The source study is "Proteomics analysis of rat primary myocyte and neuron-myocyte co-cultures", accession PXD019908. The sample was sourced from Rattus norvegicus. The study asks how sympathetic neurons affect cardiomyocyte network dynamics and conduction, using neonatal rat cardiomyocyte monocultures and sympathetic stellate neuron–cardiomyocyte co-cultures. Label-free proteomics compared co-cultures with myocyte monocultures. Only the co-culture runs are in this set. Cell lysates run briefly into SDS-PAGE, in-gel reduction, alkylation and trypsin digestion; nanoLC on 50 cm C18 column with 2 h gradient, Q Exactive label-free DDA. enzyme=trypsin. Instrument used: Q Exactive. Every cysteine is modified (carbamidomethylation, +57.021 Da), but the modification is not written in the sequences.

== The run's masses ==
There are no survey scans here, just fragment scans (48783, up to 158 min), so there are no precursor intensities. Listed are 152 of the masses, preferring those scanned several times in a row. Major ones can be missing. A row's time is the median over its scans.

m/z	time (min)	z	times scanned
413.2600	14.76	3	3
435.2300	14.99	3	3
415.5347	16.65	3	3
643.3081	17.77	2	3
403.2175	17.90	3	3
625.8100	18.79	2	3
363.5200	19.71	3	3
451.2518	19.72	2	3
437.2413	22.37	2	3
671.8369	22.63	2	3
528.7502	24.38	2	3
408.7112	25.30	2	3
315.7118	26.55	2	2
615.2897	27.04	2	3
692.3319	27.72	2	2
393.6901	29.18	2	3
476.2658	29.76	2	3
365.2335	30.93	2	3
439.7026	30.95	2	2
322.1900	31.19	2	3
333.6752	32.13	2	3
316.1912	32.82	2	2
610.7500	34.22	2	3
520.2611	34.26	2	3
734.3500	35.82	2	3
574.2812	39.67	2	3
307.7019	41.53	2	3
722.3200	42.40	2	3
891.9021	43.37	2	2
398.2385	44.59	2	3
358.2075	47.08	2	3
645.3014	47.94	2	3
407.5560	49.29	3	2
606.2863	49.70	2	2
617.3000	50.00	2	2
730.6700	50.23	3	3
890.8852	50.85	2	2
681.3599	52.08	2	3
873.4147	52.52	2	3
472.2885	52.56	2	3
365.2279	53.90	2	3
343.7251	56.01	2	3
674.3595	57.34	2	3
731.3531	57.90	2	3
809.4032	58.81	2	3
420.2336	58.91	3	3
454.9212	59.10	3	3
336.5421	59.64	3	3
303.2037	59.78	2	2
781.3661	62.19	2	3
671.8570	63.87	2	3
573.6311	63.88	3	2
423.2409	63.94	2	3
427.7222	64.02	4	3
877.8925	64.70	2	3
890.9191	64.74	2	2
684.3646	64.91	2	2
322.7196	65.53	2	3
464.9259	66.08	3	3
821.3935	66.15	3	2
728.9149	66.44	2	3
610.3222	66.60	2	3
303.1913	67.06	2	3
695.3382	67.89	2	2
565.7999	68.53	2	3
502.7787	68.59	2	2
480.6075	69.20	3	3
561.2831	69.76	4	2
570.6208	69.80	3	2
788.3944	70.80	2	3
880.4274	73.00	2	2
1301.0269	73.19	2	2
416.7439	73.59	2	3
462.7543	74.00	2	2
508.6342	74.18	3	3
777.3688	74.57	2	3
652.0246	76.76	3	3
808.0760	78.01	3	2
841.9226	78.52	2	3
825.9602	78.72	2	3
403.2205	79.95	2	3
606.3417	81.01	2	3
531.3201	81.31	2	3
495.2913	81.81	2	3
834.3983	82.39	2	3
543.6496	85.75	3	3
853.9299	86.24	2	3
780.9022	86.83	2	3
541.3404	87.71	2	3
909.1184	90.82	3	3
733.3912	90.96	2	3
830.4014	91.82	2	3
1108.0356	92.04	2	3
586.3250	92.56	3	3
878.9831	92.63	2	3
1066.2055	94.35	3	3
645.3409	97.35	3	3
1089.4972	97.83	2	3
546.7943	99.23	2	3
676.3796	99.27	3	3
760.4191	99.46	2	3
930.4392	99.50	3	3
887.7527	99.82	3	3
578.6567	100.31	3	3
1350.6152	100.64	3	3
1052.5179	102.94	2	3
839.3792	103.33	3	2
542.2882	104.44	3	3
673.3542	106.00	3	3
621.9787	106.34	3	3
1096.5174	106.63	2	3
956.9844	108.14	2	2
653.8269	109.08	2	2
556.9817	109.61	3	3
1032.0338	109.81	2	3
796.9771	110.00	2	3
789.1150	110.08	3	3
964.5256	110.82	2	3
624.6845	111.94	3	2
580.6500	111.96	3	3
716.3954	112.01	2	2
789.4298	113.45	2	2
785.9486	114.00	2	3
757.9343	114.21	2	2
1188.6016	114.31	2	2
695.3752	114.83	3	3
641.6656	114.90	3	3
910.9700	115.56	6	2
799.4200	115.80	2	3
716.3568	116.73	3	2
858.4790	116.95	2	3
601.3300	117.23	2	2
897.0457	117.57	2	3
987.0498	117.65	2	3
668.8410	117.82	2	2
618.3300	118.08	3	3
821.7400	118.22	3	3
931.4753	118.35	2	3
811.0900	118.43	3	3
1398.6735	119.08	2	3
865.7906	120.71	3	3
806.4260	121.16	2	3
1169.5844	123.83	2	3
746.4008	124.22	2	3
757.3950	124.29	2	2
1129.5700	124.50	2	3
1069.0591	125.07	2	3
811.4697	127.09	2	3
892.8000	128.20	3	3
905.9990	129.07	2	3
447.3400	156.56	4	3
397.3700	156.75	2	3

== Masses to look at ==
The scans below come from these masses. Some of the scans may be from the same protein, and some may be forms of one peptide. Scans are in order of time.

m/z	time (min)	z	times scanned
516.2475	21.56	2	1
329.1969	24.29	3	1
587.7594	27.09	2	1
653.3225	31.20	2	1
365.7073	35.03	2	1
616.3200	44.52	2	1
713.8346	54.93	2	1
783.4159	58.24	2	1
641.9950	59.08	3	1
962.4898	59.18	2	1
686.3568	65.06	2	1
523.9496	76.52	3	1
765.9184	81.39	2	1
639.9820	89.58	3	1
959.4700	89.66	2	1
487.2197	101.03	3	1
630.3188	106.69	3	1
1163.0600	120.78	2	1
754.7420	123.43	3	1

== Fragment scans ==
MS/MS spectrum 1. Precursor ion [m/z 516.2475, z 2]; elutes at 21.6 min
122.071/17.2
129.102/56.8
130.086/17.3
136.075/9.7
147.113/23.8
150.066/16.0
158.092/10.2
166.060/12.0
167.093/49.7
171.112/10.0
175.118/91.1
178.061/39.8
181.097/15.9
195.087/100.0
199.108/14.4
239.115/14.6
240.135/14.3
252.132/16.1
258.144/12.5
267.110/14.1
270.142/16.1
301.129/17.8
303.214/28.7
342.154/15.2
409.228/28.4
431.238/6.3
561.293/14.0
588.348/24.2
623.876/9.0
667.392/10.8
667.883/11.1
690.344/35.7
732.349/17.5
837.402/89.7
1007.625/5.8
Shortlist:
1) GHFEEEKR (confidence 0.99)
Marked peaks:
  158.09 y_1-NH3
  167.09 a_2
  175.12 y_1
  195.09 b_2
  240.14 internal EK-H2O
  258.14 internal EK
  303.21 y_2
  342.15 b_3
  561.29 y_4
  690.34 y_5
  837.40 y_6

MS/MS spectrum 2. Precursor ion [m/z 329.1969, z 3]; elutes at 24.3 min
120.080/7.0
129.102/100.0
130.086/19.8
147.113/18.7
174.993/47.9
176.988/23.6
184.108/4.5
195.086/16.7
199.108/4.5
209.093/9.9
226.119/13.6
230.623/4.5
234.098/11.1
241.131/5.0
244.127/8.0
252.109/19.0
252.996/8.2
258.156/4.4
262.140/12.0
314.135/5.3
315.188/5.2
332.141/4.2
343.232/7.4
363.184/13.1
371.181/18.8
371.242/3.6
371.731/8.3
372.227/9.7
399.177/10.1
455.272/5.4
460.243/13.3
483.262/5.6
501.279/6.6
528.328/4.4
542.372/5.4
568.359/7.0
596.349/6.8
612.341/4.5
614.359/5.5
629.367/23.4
Shortlist:
1) DKITRPGAK (confidence 0.99)
Marked peaks:
  129.10 y_1-H2O
  130.09 y_1-NH3
  147.11 y_1
  226.12 b_2-H2O
  244.13 b_2
  315.19 y_6^2
  343.23 internal KIT
  371.24 internal ITR
  371.73 y_7^2
  372.23 y_4
  528.33 y_5
  596.35 b_5-H2O
  612.34 y_6-NH3
  614.36 b_5
  629.37 y_6

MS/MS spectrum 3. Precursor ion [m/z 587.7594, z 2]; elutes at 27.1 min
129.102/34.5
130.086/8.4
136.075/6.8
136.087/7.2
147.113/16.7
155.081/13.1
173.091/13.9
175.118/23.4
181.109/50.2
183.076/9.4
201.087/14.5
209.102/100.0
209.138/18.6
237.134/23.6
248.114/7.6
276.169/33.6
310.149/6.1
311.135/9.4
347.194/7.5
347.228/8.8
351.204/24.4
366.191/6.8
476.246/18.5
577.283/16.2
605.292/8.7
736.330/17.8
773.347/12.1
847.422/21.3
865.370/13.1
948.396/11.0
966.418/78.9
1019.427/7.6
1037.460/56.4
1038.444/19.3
Shortlist:
1) HATEMEAETR (confidence 0.99)
Marked peaks:
  155.08 internal AT-H2O
  173.09 internal AT
  175.12 y_1
  181.11 a_2
  183.08 internal EA-H2O
  201.09 internal EA
  209.10 b_2
  276.17 y_2
  310.15 b_3
  476.25 y_4
  605.29 y_5
  736.33 y_6
  865.37 y_7
  948.40 y_8-H2O
  966.42 y_8
  1019.43 y_9-H2O
  1037.46 y_9

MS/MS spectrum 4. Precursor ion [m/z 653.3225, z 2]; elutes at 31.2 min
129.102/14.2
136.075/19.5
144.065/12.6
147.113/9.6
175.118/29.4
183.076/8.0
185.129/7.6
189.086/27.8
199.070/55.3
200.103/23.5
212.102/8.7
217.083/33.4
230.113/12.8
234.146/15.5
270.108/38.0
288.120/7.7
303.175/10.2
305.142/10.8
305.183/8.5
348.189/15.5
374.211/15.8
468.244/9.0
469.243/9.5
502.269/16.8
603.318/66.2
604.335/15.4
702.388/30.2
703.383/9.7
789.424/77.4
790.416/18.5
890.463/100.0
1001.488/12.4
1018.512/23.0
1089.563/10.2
Shortlist:
1) DTAQTSVTQAQR (confidence 0.99)
Marked peaks:
  175.12 y_1
  189.09 a_2
  199.07 b_2-H2O
  200.10 internal AQ
  212.10 internal QT-H2O
  217.08 b_2
  230.11 internal QT
  270.11 b_3-H2O
  288.12 b_3
  303.18 y_2
  374.21 y_3
  502.27 y_4
  603.32 y_5
  702.39 y_6
  789.42 y_7
  890.46 y_8
  1001.49 y_9-NH3
  1018.51 y_9
  1089.56 y_10

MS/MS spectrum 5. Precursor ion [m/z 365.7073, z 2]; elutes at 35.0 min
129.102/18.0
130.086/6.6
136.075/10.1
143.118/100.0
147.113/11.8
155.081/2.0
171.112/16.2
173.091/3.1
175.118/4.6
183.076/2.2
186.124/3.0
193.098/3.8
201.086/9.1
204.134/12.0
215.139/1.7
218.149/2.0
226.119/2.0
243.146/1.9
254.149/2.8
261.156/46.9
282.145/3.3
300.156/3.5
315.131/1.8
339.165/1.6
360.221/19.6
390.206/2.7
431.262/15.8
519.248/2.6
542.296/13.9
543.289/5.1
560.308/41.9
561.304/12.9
Shortlist:
1) GIEAVGGK (confidence 0.99)
Marked peaks:
  129.10 y_1-H2O
  130.09 y_1-NH3
  143.12 a_2
  147.11 y_1
  171.11 b_2
  173.09 internal EA-CO
  183.08 internal EA-H2O
  186.12 y_2-H2O
  201.09 internal EA
  204.13 y_2
  243.15 y_3-H2O
  261.16 y_3
  282.15 b_3-H2O
  300.16 b_3
  360.22 y_4
  431.26 y_5
  542.30 y_6-H2O
  560.31 y_6

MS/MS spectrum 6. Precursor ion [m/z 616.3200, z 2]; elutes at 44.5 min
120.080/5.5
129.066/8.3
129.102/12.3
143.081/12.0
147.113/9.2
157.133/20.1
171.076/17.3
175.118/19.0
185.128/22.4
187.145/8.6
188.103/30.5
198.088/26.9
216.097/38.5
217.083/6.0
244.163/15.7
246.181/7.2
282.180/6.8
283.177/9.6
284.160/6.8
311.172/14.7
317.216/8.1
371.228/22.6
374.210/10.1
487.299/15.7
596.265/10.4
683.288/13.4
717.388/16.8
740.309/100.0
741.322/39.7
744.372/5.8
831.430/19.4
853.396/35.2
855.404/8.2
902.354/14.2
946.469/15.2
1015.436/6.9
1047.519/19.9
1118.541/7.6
Shortlist:
1) LATDNTELQAR (confidence 0.90)
Marked peaks:
  157.13 a_2
  175.12 y_1
  185.13 b_2
  374.21 y_3
  487.30 y_4
  717.39 y_6
  831.43 y_7
  946.47 y_8
  1047.52 y_9
  1118.54 y_10

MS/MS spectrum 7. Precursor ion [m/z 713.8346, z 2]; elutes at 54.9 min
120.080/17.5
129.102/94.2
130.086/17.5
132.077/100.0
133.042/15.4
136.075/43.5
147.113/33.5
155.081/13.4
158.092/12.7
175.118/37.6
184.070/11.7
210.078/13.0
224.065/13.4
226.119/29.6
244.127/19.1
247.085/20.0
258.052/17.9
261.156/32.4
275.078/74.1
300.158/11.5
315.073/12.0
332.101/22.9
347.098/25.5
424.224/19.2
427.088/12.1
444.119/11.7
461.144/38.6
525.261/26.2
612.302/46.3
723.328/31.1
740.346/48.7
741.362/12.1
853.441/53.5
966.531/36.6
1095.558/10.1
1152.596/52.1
Shortlist:
1) NCGELLQSTYNK (confidence 0.99)
Marked peaks:
  129.10 y_1-H2O
  130.09 y_1-NH3
  133.04 imm C(cam)
  136.08 imm Y
  147.11 y_1
  244.13 y_2-NH3
  247.09 a_2
  258.05 b_2-NH3
  261.16 y_2
  275.08 b_2
  300.16 internal GEL
  315.07 b_3-NH3
  332.10 b_3
  424.22 y_3
  444.12 b_4-NH3
  461.14 b_4
  525.26 y_4
  612.30 y_5
  723.33 y_6-NH3
  740.35 y_6
  853.44 y_7
  966.53 y_8
  1095.56 y_9
  1152.60 y_10

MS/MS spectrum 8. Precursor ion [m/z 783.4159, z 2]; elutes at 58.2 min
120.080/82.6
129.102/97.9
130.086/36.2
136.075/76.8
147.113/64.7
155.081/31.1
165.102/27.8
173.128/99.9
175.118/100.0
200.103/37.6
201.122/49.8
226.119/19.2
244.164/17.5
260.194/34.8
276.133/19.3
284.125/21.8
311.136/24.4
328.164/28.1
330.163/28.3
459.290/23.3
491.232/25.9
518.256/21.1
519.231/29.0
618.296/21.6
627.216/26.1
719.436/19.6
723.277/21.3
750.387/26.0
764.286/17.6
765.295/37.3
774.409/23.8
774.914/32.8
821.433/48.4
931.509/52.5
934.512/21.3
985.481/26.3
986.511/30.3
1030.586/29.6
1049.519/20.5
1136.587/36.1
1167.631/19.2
Shortlist:
1) QAQAHVTELEAQLK (confidence 0.99)
Marked peaks:
  129.10 y_1-H2O
  130.09 y_1-NH3
  147.11 y_1
  200.10 b_2
  260.19 y_2
  311.14 b_3-NH3
  328.16 b_3
  330.16 internal VTE
  459.29 y_4
  518.26 b_5-H2O
  519.23 b_5-NH3
  618.30 b_6-NH3
  774.41 precursor-H2O^2
  774.91 precursor-NH3^2
  931.51 y_8
  1030.59 y_9
  1167.63 y_10

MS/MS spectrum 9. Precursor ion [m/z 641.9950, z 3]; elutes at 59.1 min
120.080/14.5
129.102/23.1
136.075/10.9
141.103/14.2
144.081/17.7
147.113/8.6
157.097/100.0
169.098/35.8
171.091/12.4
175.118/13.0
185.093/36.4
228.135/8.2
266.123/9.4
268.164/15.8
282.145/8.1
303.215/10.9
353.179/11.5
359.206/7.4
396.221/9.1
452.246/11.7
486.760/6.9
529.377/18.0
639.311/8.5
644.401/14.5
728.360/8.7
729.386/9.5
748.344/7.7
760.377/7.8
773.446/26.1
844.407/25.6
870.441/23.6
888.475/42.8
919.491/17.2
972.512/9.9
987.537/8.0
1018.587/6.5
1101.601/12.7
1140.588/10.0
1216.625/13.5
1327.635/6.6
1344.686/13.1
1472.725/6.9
Shortlist:
1) SPPAVQQDNVDEDLIRK (confidence 0.99)
Marked peaks:
  129.10 y_1-H2O
  141.10 internal PA-CO
  147.11 y_1
  157.10 a_2
  169.10 internal PA
  185.09 b_2
  228.14 internal VQ
  268.16 internal PAV
  282.15 b_3
  303.22 y_2
  353.18 b_4
  396.22 internal PAVQ
  452.25 b_5
  529.38 y_4
  639.31 internal PAVQQD
  644.40 y_5
  728.36 y_12-NH3^2
  773.45 y_6
  870.44 y_15^2
  888.48 y_7
  987.54 y_8
  1101.60 y_9
  1216.63 y_10
  1327.64 y_11-NH3
  1344.69 y_11
  1472.73 y_12

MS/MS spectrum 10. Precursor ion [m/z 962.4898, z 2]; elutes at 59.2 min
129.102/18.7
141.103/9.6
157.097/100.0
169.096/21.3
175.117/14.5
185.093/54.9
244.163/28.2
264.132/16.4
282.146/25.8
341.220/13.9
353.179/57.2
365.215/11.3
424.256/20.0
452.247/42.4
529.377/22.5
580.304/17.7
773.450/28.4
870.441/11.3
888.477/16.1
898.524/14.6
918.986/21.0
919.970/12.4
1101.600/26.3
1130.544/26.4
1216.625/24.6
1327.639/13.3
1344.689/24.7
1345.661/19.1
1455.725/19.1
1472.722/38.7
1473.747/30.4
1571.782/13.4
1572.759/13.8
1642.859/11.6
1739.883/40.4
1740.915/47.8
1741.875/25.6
The same neutral mass as scan 9, at another charge and at about the same time. The peaks in common include scan 9's y_4, y_6, y_7, y_9, y_10, y_11, y_12 and y_15^2.
Shortlist:
1) SPPAVQQDNVDEDLIRK (confidence 0.99)
Marked peaks:
  129.10 y_1-H2O
  141.10 internal PA-CO
  157.10 a_2
  169.10 internal PA
  185.09 b_2
  264.13 b_3-H2O
  282.15 b_3
  353.18 b_4
  365.22 internal PPAV
  424.26 a_5
  452.25 b_5
  529.38 y_4
  580.30 b_6
  773.45 y_6
  870.44 y_15^2
  888.48 y_7
  918.99 y_16^2
  1101.60 y_9
  1216.63 y_10
  1327.64 y_11-NH3
  1344.69 y_11
  1455.73 y_12-NH3
  1472.72 y_12
  1571.78 y_13
  1642.86 y_14
  1739.88 y_15

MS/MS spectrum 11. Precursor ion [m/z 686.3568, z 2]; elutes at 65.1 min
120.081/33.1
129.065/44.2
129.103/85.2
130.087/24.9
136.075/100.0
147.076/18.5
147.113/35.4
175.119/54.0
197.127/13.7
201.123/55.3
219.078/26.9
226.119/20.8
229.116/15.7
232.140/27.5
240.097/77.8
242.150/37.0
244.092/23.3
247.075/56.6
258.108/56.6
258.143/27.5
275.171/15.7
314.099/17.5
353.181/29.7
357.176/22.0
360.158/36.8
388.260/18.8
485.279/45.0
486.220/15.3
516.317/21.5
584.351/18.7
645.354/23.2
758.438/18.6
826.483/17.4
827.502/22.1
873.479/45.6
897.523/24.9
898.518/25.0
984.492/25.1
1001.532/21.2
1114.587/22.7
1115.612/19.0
Shortlist:
1) EQLQDLEQLQK (confidence 0.99)
Marked peaks:
  129.10 y_1-H2O
  130.09 y_1-NH3
  147.11 y_1
  240.10 b_2-H2O
  258.11 b_2
  258.14 y_2-NH3
  275.17 y_2
  353.18 b_3-H2O
  357.18 internal LQD
  388.26 y_3
  486.22 internal QDLE
  516.32 y_4
  645.35 y_5
  758.44 y_6
  873.48 y_7
  984.49 y_8-NH3
  1001.53 y_8

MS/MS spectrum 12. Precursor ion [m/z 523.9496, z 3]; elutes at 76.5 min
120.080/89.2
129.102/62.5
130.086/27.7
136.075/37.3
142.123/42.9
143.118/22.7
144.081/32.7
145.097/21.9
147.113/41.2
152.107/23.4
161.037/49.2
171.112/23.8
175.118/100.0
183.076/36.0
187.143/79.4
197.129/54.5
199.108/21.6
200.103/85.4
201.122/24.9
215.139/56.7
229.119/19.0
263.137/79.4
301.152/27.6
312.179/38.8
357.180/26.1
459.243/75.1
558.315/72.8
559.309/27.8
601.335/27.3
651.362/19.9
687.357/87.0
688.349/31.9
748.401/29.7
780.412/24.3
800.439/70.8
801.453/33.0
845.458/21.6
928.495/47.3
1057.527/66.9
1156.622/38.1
Shortlist:
1) LTAQVEQLEVFHR (confidence 0.99)
Marked peaks:
  120.08 imm F
  175.12 y_1
  187.14 a_2
  197.13 b_2-H2O
  200.10 internal AQ
  201.12 internal VE-CO
  215.14 b_2
  229.12 internal VE
  301.15 internal TAQ
  312.18 y_2
  459.24 y_3
  558.32 y_4
  687.36 y_5
  800.44 y_6
  928.50 y_7
  1057.53 y_8
  1156.62 y_9

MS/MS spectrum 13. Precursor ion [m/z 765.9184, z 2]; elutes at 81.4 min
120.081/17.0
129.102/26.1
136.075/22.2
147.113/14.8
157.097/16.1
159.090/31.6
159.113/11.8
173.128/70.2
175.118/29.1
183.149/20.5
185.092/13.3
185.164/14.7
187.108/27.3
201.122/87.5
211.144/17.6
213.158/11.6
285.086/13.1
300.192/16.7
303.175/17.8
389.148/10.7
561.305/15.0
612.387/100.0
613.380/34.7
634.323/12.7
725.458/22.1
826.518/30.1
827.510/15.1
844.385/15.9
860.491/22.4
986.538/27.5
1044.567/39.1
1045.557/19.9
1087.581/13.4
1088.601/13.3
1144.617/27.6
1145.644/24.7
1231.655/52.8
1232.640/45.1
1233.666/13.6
Shortlist:
1) SLVSGTCTLPLVQR (confidence 0.99)
Marked peaks:
  159.11 internal VS-CO
  173.13 a_2
  175.12 y_1
  183.15 internal LP-CO
  185.16 internal LV-CO
  187.11 internal VS
  201.12 b_2
  211.14 internal LP
  213.16 internal LV
  300.19 b_3
  303.18 y_2
  612.39 y_5
  725.46 y_6
  826.52 y_7
  986.54 y_8
  1087.58 y_9
  1144.62 y_10
  1231.66 y_11

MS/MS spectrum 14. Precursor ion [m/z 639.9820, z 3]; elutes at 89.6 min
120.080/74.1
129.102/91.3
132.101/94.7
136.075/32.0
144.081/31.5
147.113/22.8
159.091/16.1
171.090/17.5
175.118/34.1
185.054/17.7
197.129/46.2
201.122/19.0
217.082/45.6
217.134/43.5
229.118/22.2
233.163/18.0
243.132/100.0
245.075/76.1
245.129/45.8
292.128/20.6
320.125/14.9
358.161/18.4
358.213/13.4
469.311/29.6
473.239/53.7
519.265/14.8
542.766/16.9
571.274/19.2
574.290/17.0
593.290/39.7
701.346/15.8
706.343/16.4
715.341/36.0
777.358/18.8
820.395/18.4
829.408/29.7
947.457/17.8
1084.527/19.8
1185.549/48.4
Shortlist:
1) KSMTASGNLGHTPFLDEL (confidence 0.90)
Marked peaks:
  120.08 imm F
  132.10 y_1
  201.12 internal LD-CO
  217.13 internal PF-CO
  229.12 internal LD
  243.13 y_2-H2O
  245.13 internal PF
  320.13 internal SMT
  358.16 y_3-H2O
  358.21 internal PFL
  473.24 internal PFLD
  519.27 b_5
  542.77 b_11^2
  593.29 b_12^2
  706.34 b_14-H2O^2
  715.34 b_14^2
  777.36 b_8
  820.40 b_16-H2O^2
  829.41 b_16^2
  947.46 b_10
  1084.53 b_11
  1185.55 b_12

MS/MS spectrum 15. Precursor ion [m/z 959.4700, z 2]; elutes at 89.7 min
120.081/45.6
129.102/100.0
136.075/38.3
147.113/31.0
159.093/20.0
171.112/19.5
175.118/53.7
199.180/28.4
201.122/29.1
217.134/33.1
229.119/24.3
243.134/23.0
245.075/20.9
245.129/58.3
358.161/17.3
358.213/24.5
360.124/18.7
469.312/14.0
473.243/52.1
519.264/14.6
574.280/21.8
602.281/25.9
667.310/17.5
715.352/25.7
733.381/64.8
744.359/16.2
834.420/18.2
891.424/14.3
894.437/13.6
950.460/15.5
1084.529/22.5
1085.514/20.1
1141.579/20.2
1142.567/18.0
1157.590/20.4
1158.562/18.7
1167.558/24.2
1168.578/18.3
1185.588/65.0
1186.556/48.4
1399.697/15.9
The same neutral mass as scan 14, at another charge and at about the same time. The peaks in common include scan 14's b_5, b_11 and b_14^2.
Shortlist:
1) KSMTASGNLGHTPFLDEL (confidence 0.90)
Marked peaks:
  120.08 imm F
  243.13 y_2-H2O
  358.16 y_3-H2O
  358.21 internal PFL
  473.24 internal PFLD
  519.26 b_5
  715.35 b_14^2
  733.38 y_6
  834.42 y_7
  1084.53 b_11
  1167.56 b_12-H2O
  1185.59 b_12
  1399.70 y_13

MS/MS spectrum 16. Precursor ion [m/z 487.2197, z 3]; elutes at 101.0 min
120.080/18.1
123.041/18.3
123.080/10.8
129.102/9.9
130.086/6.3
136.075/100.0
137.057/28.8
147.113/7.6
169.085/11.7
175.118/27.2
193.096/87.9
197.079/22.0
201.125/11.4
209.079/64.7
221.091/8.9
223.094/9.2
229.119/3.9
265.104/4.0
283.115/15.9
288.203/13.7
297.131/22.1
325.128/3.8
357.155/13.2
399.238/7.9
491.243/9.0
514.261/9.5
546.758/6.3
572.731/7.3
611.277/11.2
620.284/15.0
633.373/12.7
Shortlist: unidentified

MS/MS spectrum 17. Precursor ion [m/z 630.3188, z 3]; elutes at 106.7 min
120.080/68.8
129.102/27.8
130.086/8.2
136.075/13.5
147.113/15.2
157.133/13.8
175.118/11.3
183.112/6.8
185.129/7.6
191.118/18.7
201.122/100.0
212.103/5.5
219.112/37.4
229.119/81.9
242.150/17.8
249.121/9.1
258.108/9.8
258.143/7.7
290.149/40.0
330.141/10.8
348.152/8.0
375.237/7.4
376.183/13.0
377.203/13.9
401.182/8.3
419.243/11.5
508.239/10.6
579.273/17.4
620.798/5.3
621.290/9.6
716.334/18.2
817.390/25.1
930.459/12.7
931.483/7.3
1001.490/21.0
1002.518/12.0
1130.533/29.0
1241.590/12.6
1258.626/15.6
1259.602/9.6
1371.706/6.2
Shortlist:
1) VEFAALQEALTHAMTEK (confidence 0.99)
Marked peaks:
  120.08 imm F
  129.10 y_1-H2O
  130.09 y_1-NH3
  147.11 y_1
  157.13 internal AL-CO
  185.13 internal AL
  191.12 internal FA-CO
  201.12 a_2
  219.11 internal FA
  229.12 b_2
  242.15 internal LQ
  258.11 internal QE
  258.14 y_2-H2O
  290.15 y_5^2
  330.14 internal EFA-H2O
  348.15 internal EFA
  376.18 b_3
  377.20 y_3
  508.24 y_4
  579.27 y_5
  620.80 y_11-H2O^2
  621.29 y_11-NH3^2
  716.33 y_6
  817.39 y_7
  930.46 y_8
  1001.49 y_9
  1130.53 y_10
  1241.59 y_11-NH3
  1258.63 y_11
  1371.71 y_12

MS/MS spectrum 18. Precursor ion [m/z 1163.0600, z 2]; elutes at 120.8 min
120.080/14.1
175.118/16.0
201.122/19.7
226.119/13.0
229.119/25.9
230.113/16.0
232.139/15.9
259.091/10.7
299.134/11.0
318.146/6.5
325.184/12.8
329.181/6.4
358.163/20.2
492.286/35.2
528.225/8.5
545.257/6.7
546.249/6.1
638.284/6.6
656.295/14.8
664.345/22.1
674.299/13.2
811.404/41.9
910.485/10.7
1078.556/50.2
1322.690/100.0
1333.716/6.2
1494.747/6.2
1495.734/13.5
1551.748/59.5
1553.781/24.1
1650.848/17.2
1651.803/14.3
Shortlist: unidentified

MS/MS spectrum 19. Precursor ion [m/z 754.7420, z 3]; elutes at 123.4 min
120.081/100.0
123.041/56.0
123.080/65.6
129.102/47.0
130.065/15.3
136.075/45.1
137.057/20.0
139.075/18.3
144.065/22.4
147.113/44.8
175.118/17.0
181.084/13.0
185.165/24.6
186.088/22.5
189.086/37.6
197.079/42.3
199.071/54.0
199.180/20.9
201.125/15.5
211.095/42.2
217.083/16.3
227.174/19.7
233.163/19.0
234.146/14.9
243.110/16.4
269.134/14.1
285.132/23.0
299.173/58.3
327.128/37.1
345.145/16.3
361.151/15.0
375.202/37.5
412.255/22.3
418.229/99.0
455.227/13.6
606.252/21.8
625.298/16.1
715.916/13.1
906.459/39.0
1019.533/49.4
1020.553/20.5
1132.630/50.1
Shortlist:
1) DTQNFILANIILSCLKPSSK (confidence 0.90)
Marked peaks:
  120.08 imm F
  129.10 y_1-H2O
  147.11 y_1
  186.09 internal AN
  189.09 a_2
  199.07 b_2-H2O
  199.18 internal IL-CO
  201.13 internal LS
  217.08 b_2
  227.17 internal IL
  234.15 y_2
  243.11 internal QN
  299.17 internal LAN
  327.13 b_3-H2O
  345.15 b_3
  375.20 internal NFI
  412.26 internal ILAN
  418.23 y_4
  606.25 b_5
  715.92 y_13^2
  906.46 y_8
  1132.63 y_10

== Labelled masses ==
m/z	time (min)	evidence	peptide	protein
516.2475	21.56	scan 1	GHFEEEKR	Numa1
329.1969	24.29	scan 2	DKITRPGAK	Dnajb11
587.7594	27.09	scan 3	HATEMEAETR	Numa1
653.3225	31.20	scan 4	DTAQTSVTQAQR	Numa1
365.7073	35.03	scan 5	GIEAVGGK	Uqcrc2
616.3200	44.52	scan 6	LATDNTELQAR	Numa1
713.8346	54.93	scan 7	NCGELLQSTYNK	Dap3
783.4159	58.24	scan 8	QAQAHVTELEAQLK	Numa1
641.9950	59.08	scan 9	SPPAVQQDNVDEDLIRK	Uba1
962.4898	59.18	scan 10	SPPAVQQDNVDEDLIRK	Uba1
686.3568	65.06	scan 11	EQLQDLEQLQK	Numa1
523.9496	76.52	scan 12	LTAQVEQLEVFHR	Numa1
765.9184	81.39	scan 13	SLVSGTCTLPLVQR	Ltbp2
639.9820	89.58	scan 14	KSMTASGNLGHTPFLDEL	Uqcrc2
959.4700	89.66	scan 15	KSMTASGNLGHTPFLDEL	Uqcrc2
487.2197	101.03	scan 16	unlabelled	-
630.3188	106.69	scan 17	VEFAALQEALTHAMTEK	Numa1
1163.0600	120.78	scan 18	unlabelled	-
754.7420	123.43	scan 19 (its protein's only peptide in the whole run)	DTQNFILANIILSCLKPSSK	Samd9l (rests on one peptide)

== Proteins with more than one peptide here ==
- Scans 1, 3, 4, 6, 8, 11, 12 and 17: 8 peptides of Nuclear mitotic apparatus protein 1 (Numa1, F1LW91). These scans cover residues 423-433, 453-460, 626-637, 662-675, 729-738, 1030-1046, 1527-1539 and 1627-1637 of its 2106 residues.
- Scans 5, 14 and 15: 2 peptides of Cytochrome b-c1 complex subunit 2, mitochondrial (Uqcrc2, P32551). These scans cover residues 101-108 and 435-452 of its 452 residues.